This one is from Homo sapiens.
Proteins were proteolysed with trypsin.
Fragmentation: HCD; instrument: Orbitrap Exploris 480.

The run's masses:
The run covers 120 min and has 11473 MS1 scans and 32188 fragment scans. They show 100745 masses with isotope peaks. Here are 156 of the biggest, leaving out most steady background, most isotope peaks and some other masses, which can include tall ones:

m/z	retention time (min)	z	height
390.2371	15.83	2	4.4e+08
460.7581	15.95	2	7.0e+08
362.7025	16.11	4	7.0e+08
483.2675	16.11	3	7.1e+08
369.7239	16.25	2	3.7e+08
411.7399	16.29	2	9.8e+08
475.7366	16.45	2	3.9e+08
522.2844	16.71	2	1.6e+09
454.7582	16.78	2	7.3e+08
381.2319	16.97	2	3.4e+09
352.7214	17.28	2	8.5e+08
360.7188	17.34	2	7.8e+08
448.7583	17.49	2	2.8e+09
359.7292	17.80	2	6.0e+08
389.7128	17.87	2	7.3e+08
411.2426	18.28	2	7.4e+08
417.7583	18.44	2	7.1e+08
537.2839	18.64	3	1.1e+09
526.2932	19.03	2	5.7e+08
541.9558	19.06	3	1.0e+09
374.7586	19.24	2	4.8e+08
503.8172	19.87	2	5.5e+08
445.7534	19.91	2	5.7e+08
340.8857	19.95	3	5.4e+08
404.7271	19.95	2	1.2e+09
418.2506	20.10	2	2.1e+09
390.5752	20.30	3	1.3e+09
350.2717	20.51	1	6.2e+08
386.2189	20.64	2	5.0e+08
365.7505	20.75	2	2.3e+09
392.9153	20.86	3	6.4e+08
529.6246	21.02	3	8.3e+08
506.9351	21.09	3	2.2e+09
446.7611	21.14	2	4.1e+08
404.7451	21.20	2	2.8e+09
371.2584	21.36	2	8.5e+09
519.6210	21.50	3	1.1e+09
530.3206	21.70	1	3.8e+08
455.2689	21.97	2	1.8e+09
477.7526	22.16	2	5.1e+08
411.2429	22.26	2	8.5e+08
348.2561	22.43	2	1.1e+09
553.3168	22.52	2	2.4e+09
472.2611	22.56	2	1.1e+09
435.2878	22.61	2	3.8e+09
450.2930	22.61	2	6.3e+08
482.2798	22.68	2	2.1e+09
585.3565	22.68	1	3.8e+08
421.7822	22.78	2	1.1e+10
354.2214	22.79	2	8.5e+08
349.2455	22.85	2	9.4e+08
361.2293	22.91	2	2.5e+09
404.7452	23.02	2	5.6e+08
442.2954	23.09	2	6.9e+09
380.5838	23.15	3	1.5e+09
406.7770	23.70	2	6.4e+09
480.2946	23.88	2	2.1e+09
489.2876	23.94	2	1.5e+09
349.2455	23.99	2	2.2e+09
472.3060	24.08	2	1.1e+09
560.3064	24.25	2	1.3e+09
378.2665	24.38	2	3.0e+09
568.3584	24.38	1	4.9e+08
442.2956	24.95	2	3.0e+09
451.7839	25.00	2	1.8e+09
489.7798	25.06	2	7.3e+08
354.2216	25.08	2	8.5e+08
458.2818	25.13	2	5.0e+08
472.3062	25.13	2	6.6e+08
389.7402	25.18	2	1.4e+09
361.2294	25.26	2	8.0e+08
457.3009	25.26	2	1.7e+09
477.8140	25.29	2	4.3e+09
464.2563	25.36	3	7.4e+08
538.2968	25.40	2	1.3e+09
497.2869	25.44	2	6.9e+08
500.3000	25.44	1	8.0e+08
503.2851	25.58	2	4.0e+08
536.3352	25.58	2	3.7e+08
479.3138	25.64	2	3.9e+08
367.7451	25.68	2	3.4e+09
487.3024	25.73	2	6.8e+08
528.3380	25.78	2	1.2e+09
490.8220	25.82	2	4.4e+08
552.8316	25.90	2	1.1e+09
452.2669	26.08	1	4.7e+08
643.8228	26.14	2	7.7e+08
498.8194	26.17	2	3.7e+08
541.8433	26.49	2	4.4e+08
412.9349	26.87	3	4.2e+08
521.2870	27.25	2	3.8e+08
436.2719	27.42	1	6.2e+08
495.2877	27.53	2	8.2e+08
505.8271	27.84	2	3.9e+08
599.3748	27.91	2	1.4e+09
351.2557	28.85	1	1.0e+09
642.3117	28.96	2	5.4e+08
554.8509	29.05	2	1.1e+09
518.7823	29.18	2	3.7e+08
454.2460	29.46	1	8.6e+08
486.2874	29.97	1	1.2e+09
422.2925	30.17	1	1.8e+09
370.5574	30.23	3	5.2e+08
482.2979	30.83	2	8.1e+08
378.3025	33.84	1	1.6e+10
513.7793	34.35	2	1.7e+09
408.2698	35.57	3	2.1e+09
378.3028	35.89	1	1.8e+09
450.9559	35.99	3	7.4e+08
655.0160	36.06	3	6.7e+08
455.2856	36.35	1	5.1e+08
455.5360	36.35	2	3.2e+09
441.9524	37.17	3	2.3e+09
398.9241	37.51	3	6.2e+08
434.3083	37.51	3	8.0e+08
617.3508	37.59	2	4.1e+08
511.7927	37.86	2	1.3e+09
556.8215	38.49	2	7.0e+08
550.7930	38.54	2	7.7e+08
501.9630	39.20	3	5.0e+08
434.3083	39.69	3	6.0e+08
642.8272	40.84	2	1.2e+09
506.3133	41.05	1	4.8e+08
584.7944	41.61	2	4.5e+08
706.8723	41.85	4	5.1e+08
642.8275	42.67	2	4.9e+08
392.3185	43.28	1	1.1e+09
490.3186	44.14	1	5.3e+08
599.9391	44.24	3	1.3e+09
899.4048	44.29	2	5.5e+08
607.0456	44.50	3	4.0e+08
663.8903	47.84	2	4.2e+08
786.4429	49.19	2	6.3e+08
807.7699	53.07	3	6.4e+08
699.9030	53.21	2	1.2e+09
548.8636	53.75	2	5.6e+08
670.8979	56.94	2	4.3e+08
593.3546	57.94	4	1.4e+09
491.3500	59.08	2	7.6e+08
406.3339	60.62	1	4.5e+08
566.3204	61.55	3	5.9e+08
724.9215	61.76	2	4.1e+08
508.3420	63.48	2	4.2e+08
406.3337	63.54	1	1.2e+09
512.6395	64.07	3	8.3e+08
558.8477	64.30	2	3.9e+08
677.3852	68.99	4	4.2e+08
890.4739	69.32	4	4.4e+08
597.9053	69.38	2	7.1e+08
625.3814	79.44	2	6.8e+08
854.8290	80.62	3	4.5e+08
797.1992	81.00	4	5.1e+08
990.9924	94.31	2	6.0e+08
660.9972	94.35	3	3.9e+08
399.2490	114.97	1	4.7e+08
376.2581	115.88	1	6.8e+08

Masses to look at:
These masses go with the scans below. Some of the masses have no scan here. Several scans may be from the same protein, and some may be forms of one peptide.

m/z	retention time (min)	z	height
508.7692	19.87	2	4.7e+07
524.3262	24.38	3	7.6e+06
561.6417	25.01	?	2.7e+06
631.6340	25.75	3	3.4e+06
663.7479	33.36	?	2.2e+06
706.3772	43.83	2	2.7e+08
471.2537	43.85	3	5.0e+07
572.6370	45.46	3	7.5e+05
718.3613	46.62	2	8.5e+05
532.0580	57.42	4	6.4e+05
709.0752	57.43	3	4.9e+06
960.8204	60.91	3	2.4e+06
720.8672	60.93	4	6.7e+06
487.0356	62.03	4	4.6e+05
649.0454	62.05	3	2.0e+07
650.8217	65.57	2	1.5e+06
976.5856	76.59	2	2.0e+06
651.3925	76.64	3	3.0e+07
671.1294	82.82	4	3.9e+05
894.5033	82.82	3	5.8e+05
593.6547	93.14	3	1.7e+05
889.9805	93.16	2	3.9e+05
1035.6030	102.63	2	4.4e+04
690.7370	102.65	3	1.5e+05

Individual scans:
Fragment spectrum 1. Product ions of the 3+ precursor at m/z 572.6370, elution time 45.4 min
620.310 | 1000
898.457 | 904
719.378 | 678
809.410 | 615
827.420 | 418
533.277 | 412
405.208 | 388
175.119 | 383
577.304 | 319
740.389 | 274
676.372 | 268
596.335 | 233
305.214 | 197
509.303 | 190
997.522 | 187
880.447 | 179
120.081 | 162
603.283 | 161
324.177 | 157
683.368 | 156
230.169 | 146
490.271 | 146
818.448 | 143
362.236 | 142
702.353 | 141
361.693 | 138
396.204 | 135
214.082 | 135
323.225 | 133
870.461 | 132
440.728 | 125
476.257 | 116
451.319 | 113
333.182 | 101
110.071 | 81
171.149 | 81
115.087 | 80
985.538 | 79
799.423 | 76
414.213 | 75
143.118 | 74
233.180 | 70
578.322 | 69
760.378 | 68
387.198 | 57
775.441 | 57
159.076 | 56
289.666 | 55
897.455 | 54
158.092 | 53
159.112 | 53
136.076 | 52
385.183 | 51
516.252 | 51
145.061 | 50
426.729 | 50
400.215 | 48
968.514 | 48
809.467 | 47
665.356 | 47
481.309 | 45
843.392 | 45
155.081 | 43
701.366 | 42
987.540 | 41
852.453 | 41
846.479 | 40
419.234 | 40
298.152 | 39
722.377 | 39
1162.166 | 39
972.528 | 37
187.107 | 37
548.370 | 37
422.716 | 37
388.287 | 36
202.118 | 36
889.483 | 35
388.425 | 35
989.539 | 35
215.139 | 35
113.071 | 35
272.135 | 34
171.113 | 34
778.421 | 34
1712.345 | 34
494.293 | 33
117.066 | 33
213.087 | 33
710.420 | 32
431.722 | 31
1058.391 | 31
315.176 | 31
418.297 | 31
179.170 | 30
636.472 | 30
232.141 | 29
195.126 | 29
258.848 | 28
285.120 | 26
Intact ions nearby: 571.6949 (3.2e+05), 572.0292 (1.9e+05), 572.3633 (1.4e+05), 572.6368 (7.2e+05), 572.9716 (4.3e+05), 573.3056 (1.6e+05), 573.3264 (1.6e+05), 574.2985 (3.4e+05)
Rank 1: [+304.2071]-GFSSGSAVVSGGSR[+0.9840]R
Confidence: 85%
Alternatives: something unlisted (15%)
Assignments: [(117.066, "internal SG-CO"), (120.081, "imm. F"), (143.118, "internal AV-CO"), (145.061, "internal SG"), (158.092, "y1-NH3"), (159.076, "internal SA"), (159.112, "internal VS-CO"), (171.113, "internal AV"), (175.119, "y1"), (187.107, "internal VS"), (305.214, "cleaved tag"), (315.176, "y2-NH3"), (362.236, "b1"), (419.234, "y3"), (476.257, "y4"), (481.309, "a2"), (509.303, "b2"), (516.252, "y5-NH3"), (533.277, "y5"), (578.322, "b3-H2O"), (596.335, "b3"), (603.283, "y6-NH3"), (620.310, "y6"), (665.356, "b4-H2O"), (683.368, "b4"), (701.366, "y7-H2O"), (702.353, "y7-NH3"), (719.378, "y7"), (722.377, "b5-H2O"), (740.389, "b5"), (799.423, "a6"), (809.410, "b6-H2O"), (818.448, "y8"), (827.420, "b6"), (870.461, "a7"), (880.447, "b7-H2O"), (889.483, "y9"), (898.457, "b7"), (997.522, "b8")]

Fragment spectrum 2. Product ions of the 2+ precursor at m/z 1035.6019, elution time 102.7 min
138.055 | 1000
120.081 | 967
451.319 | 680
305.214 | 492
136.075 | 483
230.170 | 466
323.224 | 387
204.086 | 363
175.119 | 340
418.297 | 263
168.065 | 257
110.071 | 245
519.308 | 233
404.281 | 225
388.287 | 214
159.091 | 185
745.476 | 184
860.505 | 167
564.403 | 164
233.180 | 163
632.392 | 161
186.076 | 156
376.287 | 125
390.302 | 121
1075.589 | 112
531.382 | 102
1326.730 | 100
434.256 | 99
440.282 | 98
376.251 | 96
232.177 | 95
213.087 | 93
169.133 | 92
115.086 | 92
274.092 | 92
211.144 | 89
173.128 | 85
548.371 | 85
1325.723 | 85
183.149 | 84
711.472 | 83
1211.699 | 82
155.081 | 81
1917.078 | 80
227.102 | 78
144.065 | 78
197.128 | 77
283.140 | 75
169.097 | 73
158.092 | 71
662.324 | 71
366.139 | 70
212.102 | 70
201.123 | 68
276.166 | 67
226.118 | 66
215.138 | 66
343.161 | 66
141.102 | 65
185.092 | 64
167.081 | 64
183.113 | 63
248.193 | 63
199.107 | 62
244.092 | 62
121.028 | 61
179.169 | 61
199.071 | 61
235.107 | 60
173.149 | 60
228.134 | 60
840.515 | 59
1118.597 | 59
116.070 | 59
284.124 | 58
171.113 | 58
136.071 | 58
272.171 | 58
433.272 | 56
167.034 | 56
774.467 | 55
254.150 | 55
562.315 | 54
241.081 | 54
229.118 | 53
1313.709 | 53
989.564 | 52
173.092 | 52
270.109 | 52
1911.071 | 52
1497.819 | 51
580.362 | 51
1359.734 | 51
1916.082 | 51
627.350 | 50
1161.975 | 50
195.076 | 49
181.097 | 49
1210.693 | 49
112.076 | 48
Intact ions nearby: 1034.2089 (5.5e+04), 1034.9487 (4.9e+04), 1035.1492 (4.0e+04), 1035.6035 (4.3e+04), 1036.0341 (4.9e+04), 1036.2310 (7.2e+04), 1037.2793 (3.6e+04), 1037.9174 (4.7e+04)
Rank 1: [+304.2071]-VDLLN[+0.9840]QEIEFLK[+304.2071]
Confidence: 99%
Alternatives: none
Assignments: [(120.081, "imm. F"), (305.214, "cleaved tag"), (376.287, "a1"), (404.281, "b1"), (451.319, "y1"), (519.308, "b2"), (564.403, "y2"), (632.392, "b3"), (711.472, "y3"), (745.476, "b4"), (840.515, "y4"), (860.505, "b5"), (1210.693, "y7"), (1325.723, "y8"), (1326.730, "y8 isotope"), (1359.734, "b9")]

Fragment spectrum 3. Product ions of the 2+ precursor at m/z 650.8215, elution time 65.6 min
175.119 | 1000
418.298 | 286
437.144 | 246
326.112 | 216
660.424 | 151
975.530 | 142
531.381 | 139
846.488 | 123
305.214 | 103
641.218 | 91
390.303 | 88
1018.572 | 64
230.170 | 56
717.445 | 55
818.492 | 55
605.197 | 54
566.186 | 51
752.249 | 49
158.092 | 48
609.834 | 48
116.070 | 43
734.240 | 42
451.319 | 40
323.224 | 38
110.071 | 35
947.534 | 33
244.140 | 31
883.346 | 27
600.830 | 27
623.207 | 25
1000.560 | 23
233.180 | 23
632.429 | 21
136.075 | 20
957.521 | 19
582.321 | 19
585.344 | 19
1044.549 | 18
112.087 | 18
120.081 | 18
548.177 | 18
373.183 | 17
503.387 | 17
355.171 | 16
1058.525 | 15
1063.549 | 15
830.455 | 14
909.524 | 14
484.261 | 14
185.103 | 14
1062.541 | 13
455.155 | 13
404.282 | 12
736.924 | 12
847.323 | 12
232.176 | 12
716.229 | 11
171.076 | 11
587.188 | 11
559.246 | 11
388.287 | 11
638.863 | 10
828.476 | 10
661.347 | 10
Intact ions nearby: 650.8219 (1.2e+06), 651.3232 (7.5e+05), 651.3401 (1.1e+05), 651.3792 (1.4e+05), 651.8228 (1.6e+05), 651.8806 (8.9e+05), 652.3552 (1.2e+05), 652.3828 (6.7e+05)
Rank 1: [+304.2071]-LLEGEEC[+47.9847]R
Confidence: 90%
Alternatives: none
Assignments: [(112.087, "imm. R-NH3"), (158.092, "y1-NH3"), (175.119, "y1"), (305.214, "cleaved tag"), (326.112, "y2"), (390.303, "a1"), (418.298, "b1"), (437.144, "y3-H2O"), (455.155, "y3"), (503.387, "a2"), (531.381, "b2"), (566.186, "y4-H2O"), (623.207, "y5-H2O"), (632.429, "a3"), (641.218, "y5"), (660.424, "b3"), (717.445, "b4"), (752.249, "y6-H2O"), (818.492, "a5"), (828.476, "b5-H2O"), (846.488, "b5"), (883.346, "y7"), (947.534, "a6"), (957.521, "b6-H2O"), (975.530, "b6")]

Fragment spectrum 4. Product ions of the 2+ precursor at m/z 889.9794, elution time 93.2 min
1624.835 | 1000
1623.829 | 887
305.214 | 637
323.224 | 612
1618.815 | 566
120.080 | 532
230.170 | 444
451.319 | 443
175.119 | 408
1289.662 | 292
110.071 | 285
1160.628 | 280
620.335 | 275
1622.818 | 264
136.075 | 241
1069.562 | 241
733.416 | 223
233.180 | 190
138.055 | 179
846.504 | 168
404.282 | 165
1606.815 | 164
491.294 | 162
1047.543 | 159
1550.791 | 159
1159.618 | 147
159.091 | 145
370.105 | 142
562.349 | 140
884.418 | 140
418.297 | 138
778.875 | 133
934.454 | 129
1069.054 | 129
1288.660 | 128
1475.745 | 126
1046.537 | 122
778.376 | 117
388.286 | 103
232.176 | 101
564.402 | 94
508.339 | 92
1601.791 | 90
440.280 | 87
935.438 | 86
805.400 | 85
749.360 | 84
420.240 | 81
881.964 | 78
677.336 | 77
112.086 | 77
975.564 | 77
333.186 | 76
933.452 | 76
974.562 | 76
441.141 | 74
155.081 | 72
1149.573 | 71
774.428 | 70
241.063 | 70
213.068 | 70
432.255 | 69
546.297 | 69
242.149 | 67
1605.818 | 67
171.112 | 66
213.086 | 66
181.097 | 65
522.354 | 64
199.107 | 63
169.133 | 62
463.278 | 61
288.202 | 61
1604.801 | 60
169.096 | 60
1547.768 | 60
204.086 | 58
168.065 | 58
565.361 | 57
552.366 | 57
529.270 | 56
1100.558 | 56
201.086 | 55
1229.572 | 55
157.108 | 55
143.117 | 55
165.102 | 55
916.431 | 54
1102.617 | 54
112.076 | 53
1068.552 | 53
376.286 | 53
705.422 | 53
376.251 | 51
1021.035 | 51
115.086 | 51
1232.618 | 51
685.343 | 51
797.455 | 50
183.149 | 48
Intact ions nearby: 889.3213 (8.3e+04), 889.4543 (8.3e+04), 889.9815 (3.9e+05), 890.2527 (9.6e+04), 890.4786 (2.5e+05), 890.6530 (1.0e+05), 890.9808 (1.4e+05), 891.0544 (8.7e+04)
Rank 1: [+304.2071]-WELLQQMNVGTR
Confidence: 99%
Alternatives: none
Assignments: [(112.086, "imm. R-NH3"), (157.108, "y1-H2O"), (159.091, "imm. W"), (175.119, "y1"), (305.214, "cleaved tag"), (333.186, "y3"), (432.255, "y4"), (491.294, "b1"), (529.270, "y5-NH3"), (546.297, "y5"), (620.335, "b2"), (677.336, "y6"), (705.422, "a3"), (733.416, "b3"), (805.400, "y7"), (846.504, "b4"), (916.431, "y8-NH3"), (933.452, "y8"), (974.562, "b5"), (975.564, "b5 isotope"), (1046.537, "y9"), (1047.543, "y9 isotope"), (1102.617, "b6"), (1159.618, "y10"), (1288.660, "y11")]

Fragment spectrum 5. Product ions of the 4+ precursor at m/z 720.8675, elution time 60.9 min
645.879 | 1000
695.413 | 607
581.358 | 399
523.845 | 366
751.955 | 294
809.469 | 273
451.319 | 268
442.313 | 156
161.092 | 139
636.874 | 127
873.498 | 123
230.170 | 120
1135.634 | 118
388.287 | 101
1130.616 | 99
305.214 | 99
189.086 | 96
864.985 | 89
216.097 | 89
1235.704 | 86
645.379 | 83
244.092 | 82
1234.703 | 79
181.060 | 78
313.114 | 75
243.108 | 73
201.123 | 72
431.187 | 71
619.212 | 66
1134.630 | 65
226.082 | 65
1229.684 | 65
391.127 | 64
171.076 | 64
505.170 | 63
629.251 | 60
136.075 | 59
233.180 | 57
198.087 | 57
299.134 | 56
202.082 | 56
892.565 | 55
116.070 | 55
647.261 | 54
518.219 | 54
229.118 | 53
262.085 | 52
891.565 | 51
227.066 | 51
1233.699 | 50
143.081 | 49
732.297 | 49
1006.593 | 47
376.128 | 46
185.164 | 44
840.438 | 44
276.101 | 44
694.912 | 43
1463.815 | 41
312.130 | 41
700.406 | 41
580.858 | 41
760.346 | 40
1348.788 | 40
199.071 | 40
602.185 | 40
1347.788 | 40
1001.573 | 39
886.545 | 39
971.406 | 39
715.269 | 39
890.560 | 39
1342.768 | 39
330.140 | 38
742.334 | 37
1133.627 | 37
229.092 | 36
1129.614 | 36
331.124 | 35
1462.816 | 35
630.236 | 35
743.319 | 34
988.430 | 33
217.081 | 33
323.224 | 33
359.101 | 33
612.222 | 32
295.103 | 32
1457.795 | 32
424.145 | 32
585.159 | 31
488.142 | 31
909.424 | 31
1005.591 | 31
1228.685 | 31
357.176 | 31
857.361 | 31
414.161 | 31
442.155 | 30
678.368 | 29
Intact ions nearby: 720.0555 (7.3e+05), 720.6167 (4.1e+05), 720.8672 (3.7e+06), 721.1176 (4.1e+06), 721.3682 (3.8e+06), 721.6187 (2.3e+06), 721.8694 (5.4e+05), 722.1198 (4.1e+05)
Rank 1: TSQNSELNNM[+15.9949]QDLVEDYK[+304.2071]K[+304.2071]
Confidence: 99%
Alternatives: none
Assignments: [(136.075, "imm. Y"), (161.092, "a2"), (171.076, "b2-H2O"), (189.086, "b2"), (198.087, "internal SQ-H2O"), (199.071, "internal SE-H2O"), (201.123, "internal DL-CO"), (202.082, "internal NS"), (216.097, "internal SQ"), (217.081, "internal SE"), (229.092, "internal NN"), (229.118, "internal DL"), (243.108, "internal QN"), (244.092, "internal QD"), (262.085, "internal NM[+15.9949]"), (276.101, "internal M[+15.9949]Q"), (299.134, "b3-H2O"), (305.214, "cleaved tag"), (312.130, "internal SQN-H2O"), (313.114, "internal NSE-H2O"), (330.140, "internal SQN"), (331.124, "internal NSE"), (357.176, "internal ELN"), (376.128, "internal NNM[+15.9949]"), (391.127, "internal M[+15.9949]QD"), (414.161, "b4-NH3"), (431.187, "b4"), (442.313, "y2++"), (451.319, "y1"), (505.170, "internal NM[+15.9949]QD"), (518.219, "b5"), (523.845, "y3++"), (581.358, "y4++"), (629.251, "b6-H2O"), (630.236, "b6-NH3"), (636.874, "y5-H2O++"), (645.879, "y5++"), (647.261, "b6"), (695.413, "y6++"), (742.334, "b7-H2O"), (743.319, "b7-NH3"), (751.955, "y7++"), (760.346, "b7"), (809.469, "y8++"), (840.438, "internal EDYK[+304.2071]"), (857.361, "b8-NH3"), (864.985, "y9-NH3++"), (873.498, "y9++"), (971.406, "b9-NH3"), (988.430, "b9")]

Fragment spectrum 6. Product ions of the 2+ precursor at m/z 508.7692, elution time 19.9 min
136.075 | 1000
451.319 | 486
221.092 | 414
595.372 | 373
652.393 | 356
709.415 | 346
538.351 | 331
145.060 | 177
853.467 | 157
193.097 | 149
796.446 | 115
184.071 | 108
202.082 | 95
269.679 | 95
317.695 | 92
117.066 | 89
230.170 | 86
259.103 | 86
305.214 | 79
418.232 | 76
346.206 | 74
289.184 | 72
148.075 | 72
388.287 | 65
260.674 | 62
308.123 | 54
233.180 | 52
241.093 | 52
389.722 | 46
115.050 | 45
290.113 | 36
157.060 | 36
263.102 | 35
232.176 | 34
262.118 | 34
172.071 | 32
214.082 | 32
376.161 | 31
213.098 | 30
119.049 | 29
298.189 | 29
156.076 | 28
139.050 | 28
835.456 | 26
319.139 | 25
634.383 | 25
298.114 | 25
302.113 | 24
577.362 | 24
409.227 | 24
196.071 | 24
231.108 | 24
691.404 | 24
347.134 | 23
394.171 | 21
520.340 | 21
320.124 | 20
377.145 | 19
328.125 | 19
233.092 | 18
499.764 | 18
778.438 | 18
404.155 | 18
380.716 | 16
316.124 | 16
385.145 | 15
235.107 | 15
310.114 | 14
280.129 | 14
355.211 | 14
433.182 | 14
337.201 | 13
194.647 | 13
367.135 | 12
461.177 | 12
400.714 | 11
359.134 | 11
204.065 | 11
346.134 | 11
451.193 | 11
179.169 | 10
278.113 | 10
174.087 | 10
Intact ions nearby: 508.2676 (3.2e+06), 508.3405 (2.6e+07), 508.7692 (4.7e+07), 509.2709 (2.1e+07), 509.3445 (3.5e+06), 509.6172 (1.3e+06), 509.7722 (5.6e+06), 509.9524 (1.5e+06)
Rank 1: YGSGGGSK[+304.2071]
Confidence: 99%
Alternatives: none
Assignments: [(115.050, "internal GG"), (117.066, "internal GS-CO"), (136.075, "imm. Y"), (145.060, "internal GS"), (172.071, "internal GGG"), (184.071, "internal GSG-H2O"), (193.097, "a2"), (202.082, "internal GSG"), (221.092, "b2"), (259.103, "internal GSGG"), (280.129, "a3"), (290.113, "b3-H2O"), (305.214, "cleaved tag"), (308.123, "b3"), (317.695, "y4-H2O++"), (346.206, "y5-H2O++"), (347.134, "b4-H2O"), (355.211, "y5++"), (389.722, "y6-H2O++"), (404.155, "b5-H2O"), (418.232, "y7-H2O++"), (451.319, "y1"), (461.177, "b6-H2O"), (499.764, "p-H2O++"), (520.340, "y2-H2O"), (538.351, "y2"), (577.362, "y3-H2O"), (595.372, "y3"), (634.383, "y4-H2O"), (652.393, "y4"), (691.404, "y5-H2O"), (709.415, "y5"), (778.438, "y6-H2O"), (796.446, "y6"), (835.456, "y7-H2O"), (853.467, "y7")]

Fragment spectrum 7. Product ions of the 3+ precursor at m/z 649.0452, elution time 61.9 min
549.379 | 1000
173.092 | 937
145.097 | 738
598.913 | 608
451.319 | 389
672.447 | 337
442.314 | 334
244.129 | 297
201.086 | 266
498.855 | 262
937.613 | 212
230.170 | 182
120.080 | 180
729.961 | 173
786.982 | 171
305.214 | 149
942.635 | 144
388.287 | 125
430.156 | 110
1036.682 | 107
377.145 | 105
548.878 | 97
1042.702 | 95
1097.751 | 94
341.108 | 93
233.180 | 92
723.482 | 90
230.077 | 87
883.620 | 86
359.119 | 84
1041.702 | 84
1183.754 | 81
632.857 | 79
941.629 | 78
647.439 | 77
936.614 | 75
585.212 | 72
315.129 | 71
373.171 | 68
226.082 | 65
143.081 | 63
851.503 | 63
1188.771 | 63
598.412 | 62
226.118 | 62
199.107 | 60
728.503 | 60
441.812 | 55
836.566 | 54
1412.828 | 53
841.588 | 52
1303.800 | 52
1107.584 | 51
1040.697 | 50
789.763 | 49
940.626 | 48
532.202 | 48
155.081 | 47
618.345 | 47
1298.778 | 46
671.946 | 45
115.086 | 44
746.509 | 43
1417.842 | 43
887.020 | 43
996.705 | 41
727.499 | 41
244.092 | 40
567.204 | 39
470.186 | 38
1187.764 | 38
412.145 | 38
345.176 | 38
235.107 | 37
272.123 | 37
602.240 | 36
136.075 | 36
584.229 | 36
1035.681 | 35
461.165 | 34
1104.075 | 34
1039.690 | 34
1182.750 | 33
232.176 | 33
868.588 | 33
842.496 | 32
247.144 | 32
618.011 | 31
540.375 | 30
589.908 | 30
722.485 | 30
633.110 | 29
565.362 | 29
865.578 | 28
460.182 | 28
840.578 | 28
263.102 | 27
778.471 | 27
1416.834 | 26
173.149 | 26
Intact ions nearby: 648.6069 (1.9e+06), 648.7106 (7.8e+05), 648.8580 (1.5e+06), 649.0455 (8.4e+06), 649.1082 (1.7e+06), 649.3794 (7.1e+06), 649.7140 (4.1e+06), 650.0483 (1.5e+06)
Rank 1: TAAENDFVTLK[+304.2071]K[+304.2071]
Confidence: 99%
Alternatives: none
Assignments: [(115.086, "internal AA-CO"), (120.080, "imm. F"), (143.081, "internal AA"), (145.097, "a2"), (155.081, "b2-H2O"), (173.092, "b2"), (201.086, "internal AE"), (226.082, "internal EN-H2O"), (226.118, "b3-H2O"), (230.077, "internal ND"), (235.107, "internal DF-CO"), (244.092, "internal EN"), (244.129, "b3"), (247.144, "internal FV"), (263.102, "internal DF"), (272.123, "internal AAE"), (305.214, "cleaved tag"), (315.129, "internal AEN"), (341.108, "internal END-H2O"), (345.176, "a4"), (359.119, "internal END"), (373.171, "b4"), (377.145, "internal NDF"), (430.156, "internal AEND"), (442.314, "y2++"), (451.319, "y1"), (470.186, "b5-NH3"), (498.855, "y3++"), (540.375, "y4-H2O++"), (549.379, "y4++"), (584.229, "b6-H2O"), (585.212, "b6-NH3"), (589.908, "y5-H2O++"), (598.913, "y5++"), (602.240, "b6"), (647.439, "internal TLK[+304.2071]"), (672.447, "y6++"), (729.961, "y7++"), (746.509, "internal VTLK[+304.2071]"), (778.471, "y8-NH3++"), (786.982, "y8++"), (842.496, "y9-H2O++"), (851.503, "y9++"), (883.620, "y2"), (887.020, "y10++"), (996.705, "y3"), (1097.751, "y4")]

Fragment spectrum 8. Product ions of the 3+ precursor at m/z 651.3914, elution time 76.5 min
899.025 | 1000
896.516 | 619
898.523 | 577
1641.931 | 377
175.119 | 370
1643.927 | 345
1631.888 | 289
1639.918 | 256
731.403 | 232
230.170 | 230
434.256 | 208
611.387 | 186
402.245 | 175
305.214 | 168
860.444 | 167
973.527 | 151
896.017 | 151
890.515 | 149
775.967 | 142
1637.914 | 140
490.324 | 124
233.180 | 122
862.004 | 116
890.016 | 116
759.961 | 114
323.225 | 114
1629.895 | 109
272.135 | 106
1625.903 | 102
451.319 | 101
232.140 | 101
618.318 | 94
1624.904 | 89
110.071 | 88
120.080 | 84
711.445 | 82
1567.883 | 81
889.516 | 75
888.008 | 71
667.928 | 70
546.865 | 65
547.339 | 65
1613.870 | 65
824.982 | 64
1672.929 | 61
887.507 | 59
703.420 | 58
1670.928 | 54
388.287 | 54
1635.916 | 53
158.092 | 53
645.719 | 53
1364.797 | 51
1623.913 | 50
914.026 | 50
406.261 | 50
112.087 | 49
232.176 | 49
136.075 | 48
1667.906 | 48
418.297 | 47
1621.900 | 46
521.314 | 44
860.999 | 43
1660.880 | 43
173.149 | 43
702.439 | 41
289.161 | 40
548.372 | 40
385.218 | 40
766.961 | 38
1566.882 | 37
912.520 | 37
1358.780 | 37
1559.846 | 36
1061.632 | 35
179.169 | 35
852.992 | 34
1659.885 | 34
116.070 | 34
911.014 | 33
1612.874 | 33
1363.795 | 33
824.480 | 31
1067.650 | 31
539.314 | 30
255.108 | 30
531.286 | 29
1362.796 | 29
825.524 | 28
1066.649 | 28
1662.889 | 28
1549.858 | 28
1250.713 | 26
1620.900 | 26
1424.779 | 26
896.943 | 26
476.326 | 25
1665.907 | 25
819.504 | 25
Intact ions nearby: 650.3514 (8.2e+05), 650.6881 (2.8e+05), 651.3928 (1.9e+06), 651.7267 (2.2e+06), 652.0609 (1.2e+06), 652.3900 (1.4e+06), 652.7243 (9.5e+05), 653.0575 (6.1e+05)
Rank 1: [+304.2071]-EIK[+304.2071]IEISELNR
Confidence: 99%
Alternatives: none
Assignments: [(112.087, "imm. R-NH3"), (158.092, "y1-NH3"), (175.119, "y1"), (272.135, "y2-NH3"), (289.161, "y2"), (305.214, "cleaved tag"), (385.218, "y3-NH3"), (402.245, "y3"), (406.261, "a1"), (434.256, "b1"), (490.324, "b3++"), (531.286, "y4"), (546.865, "b4++"), (547.339, "b2"), (611.387, "b5++"), (618.318, "y5"), (645.719, "p-NH3+++"), (667.928, "b6++"), (702.439, "b7-H2O++"), (703.420, "y9++"), (711.445, "b7++"), (731.403, "y6"), (759.961, "y10++"), (766.961, "b8-H2O++"), (775.967, "b8++"), (860.444, "y7"), (973.527, "y8")]

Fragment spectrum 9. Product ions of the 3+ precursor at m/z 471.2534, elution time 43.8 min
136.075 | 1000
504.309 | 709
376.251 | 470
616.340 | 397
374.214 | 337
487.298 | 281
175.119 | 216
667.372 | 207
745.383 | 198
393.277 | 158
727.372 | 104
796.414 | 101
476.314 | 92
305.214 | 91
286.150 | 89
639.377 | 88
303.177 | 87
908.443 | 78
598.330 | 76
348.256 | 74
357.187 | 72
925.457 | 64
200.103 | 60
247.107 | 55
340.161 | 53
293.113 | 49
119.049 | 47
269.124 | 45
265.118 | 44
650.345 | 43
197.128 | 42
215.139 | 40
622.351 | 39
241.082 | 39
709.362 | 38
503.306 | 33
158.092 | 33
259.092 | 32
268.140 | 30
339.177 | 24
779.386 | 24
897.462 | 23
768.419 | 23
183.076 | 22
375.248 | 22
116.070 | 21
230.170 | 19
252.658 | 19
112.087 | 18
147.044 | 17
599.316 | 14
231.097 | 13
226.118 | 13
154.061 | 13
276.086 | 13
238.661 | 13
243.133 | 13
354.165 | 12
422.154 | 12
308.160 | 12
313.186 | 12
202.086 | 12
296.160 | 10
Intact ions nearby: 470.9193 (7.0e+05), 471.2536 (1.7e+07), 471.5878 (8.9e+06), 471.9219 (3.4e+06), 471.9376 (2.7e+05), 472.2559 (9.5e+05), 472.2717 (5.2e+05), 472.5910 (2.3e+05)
Rank 1: [+304.2071]-AQYEEIAQR
Confidence: 99%
Alternatives: none
Assignments: [(112.087, "imm. R-NH3"), (136.075, "imm. Y"), (158.092, "y1-NH3"), (175.119, "y1"), (200.103, "internal AQ"), (215.139, "internal EI-CO"), (231.097, "internal EE-CO"), (241.082, "internal EE-H2O"), (243.133, "internal EI"), (259.092, "internal EE"), (265.118, "internal YE-CO"), (286.150, "y2-NH3"), (293.113, "internal YE"), (303.177, "y2"), (305.214, "cleaved tag"), (313.186, "internal IAQ"), (348.256, "a1"), (357.187, "y3-NH3"), (374.214, "y3"), (376.251, "b1"), (422.154, "internal YEE"), (476.314, "a2"), (487.298, "y4"), (504.309, "b2"), (598.330, "y5-H2O"), (599.316, "y5-NH3"), (616.340, "y5"), (639.377, "a3"), (650.345, "b3-NH3"), (667.372, "b3"), (727.372, "y6-H2O"), (745.383, "y6"), (768.419, "a4"), (779.386, "b4-NH3"), (796.414, "b4"), (897.462, "a5"), (908.443, "y7"), (925.457, "b5")]

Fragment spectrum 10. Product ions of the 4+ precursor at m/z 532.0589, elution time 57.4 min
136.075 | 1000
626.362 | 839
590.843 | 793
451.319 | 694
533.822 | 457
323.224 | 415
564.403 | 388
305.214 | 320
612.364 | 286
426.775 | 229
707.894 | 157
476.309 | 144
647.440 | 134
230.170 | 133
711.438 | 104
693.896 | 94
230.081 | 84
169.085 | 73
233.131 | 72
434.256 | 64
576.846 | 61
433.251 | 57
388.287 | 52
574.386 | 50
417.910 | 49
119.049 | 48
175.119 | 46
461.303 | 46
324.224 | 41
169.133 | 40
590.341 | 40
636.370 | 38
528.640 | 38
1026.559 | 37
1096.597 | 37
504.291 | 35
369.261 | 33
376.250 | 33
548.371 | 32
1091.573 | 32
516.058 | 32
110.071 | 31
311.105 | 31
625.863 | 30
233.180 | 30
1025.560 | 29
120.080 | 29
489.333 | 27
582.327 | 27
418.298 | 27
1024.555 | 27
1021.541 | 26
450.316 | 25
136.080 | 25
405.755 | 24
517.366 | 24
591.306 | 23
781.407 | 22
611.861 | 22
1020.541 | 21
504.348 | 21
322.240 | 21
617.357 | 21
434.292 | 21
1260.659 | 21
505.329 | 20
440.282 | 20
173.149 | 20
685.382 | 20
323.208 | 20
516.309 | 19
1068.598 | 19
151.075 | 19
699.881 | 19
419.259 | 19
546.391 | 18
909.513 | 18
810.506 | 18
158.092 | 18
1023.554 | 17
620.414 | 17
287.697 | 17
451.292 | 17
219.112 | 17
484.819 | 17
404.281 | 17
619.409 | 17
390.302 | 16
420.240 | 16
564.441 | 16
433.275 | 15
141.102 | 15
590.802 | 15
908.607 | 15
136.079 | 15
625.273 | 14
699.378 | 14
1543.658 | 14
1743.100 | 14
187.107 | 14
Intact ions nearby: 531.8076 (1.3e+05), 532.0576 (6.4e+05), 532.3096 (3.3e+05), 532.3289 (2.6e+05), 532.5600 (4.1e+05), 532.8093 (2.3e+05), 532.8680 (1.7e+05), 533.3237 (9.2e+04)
Rank 1: [+304.2071]-K[+304.2071]DVDNAYM[+15.9949]IK[+304.2071]
Confidence: 99%
Alternatives: none
Assignments: [(136.075, "imm. Y"), (305.214, "cleaved tag"), (311.105, "internal YM[+15.9949]"), (369.261, "b1++"), (426.775, "b2++"), (434.292, "y1-NH3"), (451.319, "y1"), (476.309, "b3++"), (516.058, "p-CH4SO++++"), (516.309, "p-CH4SO++++ isotope"), (533.822, "b4++"), (546.391, "y2-H2O"), (564.403, "y2"), (582.327, "b5-NH3++"), (590.843, "b5++"), (617.357, "b6-H2O++"), (626.362, "b6++"), (647.440, "y3-CH4SO"), (699.378, "b7-NH3++"), (699.881, "b7-NH3++ isotope"), (707.894, "b7++"), (711.438, "y3"), (781.407, "b8++"), (810.506, "y4-CH4SO")]

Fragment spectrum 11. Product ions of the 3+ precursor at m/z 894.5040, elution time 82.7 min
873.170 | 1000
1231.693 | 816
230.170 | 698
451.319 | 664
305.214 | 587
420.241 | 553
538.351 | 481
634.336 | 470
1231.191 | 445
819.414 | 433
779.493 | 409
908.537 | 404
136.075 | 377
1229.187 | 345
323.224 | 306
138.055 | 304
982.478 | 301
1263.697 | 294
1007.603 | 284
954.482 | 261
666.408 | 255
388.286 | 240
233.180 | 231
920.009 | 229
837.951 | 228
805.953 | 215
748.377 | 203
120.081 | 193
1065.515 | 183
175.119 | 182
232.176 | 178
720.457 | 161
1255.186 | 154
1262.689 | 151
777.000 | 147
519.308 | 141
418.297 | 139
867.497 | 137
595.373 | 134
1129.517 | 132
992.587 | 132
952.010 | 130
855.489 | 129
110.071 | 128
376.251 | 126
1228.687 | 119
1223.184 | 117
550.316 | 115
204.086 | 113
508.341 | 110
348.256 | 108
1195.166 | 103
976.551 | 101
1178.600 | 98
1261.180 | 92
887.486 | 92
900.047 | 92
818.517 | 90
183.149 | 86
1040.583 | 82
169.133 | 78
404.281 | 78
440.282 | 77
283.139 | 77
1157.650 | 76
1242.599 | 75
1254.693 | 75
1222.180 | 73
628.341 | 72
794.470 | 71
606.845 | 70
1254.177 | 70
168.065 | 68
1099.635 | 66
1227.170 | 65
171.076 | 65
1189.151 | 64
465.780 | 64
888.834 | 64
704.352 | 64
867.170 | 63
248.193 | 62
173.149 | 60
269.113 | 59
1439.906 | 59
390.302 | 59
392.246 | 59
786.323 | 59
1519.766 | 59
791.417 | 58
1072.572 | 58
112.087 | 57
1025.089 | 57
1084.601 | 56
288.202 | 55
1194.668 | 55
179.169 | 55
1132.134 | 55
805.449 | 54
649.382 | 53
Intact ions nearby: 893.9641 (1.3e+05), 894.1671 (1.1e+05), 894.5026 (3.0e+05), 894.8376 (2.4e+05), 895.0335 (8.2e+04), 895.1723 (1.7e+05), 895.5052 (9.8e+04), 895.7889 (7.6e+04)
Rank 1: [+304.2071]-DVDNAYM[+15.9949]IK[+304.2071]VELQSK[+304.2071]
Confidence: 99%
Alternatives: none
Assignments: [(136.075, "imm. Y"), (305.214, "cleaved tag"), (392.246, "a1"), (420.241, "b1"), (451.319, "y1"), (519.308, "b2"), (538.351, "y2"), (634.336, "b3"), (649.382, "y3-NH3"), (666.408, "y3"), (720.457, "y7++"), (748.377, "b4"), (777.000, "y8++"), (779.493, "y4"), (791.417, "a5"), (819.414, "b5"), (837.951, "b9++"), (873.170, "p-CH4SO+++"), (887.486, "b10++"), (888.834, "p-NH3+++"), (908.537, "y5"), (952.010, "b11++"), (954.482, "a6"), (982.478, "b6"), (1007.603, "y6"), (1065.515, "b7-CH4SO"), (1072.572, "b13++"), (1129.517, "b7"), (1178.600, "b8-CH4SO"), (1242.599, "b8"), (1439.906, "y7")]

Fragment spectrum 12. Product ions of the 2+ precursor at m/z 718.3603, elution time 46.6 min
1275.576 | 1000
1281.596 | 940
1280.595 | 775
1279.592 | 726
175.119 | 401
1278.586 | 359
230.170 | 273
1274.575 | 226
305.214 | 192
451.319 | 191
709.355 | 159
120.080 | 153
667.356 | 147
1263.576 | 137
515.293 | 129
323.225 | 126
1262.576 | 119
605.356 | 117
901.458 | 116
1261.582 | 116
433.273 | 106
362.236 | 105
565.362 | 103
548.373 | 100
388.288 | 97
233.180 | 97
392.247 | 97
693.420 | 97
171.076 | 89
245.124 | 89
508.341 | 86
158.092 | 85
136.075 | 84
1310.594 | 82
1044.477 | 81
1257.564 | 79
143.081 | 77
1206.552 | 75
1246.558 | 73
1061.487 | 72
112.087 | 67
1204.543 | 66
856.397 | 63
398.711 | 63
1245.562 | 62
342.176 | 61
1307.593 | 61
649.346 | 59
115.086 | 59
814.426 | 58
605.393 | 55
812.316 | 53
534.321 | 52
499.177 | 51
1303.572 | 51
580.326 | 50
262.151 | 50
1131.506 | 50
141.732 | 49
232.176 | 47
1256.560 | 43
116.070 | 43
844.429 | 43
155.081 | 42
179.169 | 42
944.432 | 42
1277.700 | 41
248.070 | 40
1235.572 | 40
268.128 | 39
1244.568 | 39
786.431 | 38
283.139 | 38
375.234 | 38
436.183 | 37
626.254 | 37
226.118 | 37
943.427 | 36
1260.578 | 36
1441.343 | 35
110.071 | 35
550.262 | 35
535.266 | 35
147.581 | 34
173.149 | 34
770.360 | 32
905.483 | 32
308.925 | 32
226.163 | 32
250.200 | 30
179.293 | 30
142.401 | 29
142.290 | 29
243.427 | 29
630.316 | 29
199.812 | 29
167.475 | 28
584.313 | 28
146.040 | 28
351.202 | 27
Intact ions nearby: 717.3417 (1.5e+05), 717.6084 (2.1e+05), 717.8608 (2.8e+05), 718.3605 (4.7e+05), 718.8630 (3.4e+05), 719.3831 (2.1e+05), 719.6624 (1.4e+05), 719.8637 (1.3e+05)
Rank 1: [+304.2071]-STSSFSC[+57.0215]LSR
Confidence: 99%
Alternatives: none
Assignments: [(112.087, "imm. R-NH3"), (120.080, "imm. F"), (158.092, "y1-NH3"), (175.119, "y1"), (245.124, "y2-NH3"), (262.151, "y2"), (305.214, "cleaved tag"), (375.234, "y3"), (392.247, "b1"), (535.266, "y4"), (580.326, "b3"), (649.346, "b4-H2O"), (667.356, "b4"), (709.355, "p-H2O++"), (786.431, "a5"), (814.426, "b5"), (856.397, "y7"), (901.458, "b6"), (943.427, "y8"), (944.432, "y8 isotope"), (1044.477, "y9"), (1061.487, "b7")]

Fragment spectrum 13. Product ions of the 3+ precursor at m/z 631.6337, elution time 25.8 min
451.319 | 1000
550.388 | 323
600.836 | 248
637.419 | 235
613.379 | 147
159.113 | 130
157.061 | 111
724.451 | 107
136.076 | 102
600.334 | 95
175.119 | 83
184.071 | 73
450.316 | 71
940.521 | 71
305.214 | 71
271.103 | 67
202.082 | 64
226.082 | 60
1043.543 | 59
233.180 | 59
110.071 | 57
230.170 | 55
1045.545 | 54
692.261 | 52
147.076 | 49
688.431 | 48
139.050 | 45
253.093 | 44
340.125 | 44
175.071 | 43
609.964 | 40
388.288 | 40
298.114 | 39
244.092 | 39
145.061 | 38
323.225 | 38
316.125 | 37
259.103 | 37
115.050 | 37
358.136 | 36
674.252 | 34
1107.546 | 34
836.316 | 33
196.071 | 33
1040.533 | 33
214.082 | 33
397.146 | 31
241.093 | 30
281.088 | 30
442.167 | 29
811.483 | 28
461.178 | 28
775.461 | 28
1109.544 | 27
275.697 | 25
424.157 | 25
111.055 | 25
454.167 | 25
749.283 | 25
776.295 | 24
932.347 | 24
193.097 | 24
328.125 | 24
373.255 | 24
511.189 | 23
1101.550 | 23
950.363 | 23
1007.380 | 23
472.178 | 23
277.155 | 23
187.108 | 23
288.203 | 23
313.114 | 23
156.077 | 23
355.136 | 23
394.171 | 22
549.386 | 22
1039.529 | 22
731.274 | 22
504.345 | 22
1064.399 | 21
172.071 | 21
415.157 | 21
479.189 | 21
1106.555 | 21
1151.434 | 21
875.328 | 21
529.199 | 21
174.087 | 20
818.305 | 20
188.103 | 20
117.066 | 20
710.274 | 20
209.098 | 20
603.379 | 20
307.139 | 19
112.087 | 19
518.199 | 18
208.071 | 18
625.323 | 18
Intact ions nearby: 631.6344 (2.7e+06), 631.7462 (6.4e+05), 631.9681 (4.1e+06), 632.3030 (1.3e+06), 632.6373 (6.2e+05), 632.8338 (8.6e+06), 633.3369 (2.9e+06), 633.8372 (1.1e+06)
Rank 1: GGSSSGGGYGSGGGGSSSVK[+304.2071]
Confidence: 90%
Alternatives: none
Assignments: [(115.050, "b2"), (117.066, "internal GS-CO"), (136.076, "imm. Y"), (145.061, "internal GS"), (147.076, "internal SS-CO"), (157.061, "internal SS-H2O"), (159.113, "internal SV-CO"), (172.071, "internal GGG"), (174.087, "a3"), (175.071, "internal SS"), (184.071, "b3-H2O"), (187.108, "internal SV"), (202.082, "b3"), (259.103, "internal SGGG"), (271.103, "b4-H2O"), (275.697, "y2++"), (305.214, "cleaved tag"), (358.136, "b5-H2O"), (415.157, "b6-H2O"), (451.319, "y1"), (472.178, "b7-H2O"), (529.199, "b8-H2O"), (550.388, "y2"), (637.419, "y3"), (692.261, "b9-H2O"), (710.274, "b9"), (724.451, "y4"), (749.283, "b10-H2O"), (811.483, "y5"), (836.316, "b11-H2O"), (950.363, "b13-H2O"), (1007.380, "b14-H2O"), (1064.399, "b15-H2O"), (1151.434, "b16-H2O")]

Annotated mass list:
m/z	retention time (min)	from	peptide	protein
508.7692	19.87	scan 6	YGSGGGSK[+304.2071]	KRT2 (or a close relative), a contaminant
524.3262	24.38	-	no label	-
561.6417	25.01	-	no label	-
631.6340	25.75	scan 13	GGSSSGGGYGSGGGGSSSVK[+304.2071]	KRT2 (or a close relative), a contaminant
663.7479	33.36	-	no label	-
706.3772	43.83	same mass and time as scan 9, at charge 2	[+304.2071]-AQYEEIAQR	KRT2 (or a close relative), a contaminant
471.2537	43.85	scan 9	[+304.2071]-AQYEEIAQR	KRT2 (or a close relative), a contaminant
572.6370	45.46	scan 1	[+304.2071]-GFSSGSAVVSGGSR[+0.9840]R	KRT2 (or a close relative), a contaminant
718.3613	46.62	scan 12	[+304.2071]-STSSFSC[+57.0215]LSR	KRT2 (or a close relative), a contaminant
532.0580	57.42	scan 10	[+304.2071]-K[+304.2071]DVDNAYM[+15.9949]IK[+304.2071]	KRT2 (or a close relative), a contaminant
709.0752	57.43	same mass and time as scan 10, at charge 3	[+304.2071]-K[+304.2071]DVDNAYM[+15.9949]IK[+304.2071]	KRT2 (or a close relative), a contaminant
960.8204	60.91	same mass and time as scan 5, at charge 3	TSQNSELNNM[+15.9949]QDLVEDYK[+304.2071]K[+304.2071]	KRT2 (or a close relative), a contaminant
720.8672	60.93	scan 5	TSQNSELNNM[+15.9949]QDLVEDYK[+304.2071]K[+304.2071]	KRT2 (or a close relative), a contaminant
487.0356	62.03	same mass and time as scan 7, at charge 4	TAAENDFVTLK[+304.2071]K[+304.2071]	KRT2 (or a close relative), a contaminant
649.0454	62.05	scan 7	TAAENDFVTLK[+304.2071]K[+304.2071]	KRT2 (or a close relative), a contaminant
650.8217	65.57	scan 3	[+304.2071]-LLEGEEC[+47.9847]R	KRT2 (or a close relative), a contaminant
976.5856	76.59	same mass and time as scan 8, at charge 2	[+304.2071]-EIK[+304.2071]IEISELNR	KRT2 (or a close relative), a contaminant
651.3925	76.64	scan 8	[+304.2071]-EIK[+304.2071]IEISELNR	KRT2 (or a close relative), a contaminant
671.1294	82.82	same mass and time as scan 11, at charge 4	[+304.2071]-DVDNAYM[+15.9949]IK[+304.2071]VELQSK[+304.2071]	KRT2 (or a close relative), a contaminant
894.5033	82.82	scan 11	[+304.2071]-DVDNAYM[+15.9949]IK[+304.2071]VELQSK[+304.2071]	KRT2 (or a close relative), a contaminant
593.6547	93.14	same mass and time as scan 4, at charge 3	[+304.2071]-WELLQQMNVGTR	KRT2 (or a close relative), a contaminant
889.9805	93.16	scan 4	[+304.2071]-WELLQQMNVGTR	KRT2 (or a close relative), a contaminant
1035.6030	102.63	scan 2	[+304.2071]-VDLLN[+0.9840]QEIEFLK[+304.2071]	KRT2 (or a close relative), a contaminant
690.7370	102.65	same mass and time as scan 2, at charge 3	[+304.2071]-VDLLN[+0.9840]QEIEFLK[+304.2071]	KRT2 (or a close relative), a contaminant

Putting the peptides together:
- Scans 1, 2, 3, 4, 5, 6, 7, 8, 9, 10, 11, 12 and 13: 13 peptides of Keratin, type II cytoskeletal 2 epidermal (KRT2, P35908), a common contaminant. These scans cover residues 21-45, 210-221, 248-266, 276-314, 354-362, 391-401, 483-490, 573-580 and 604-623 of its 639 residues. 2 of the peptides could also come from a close relative.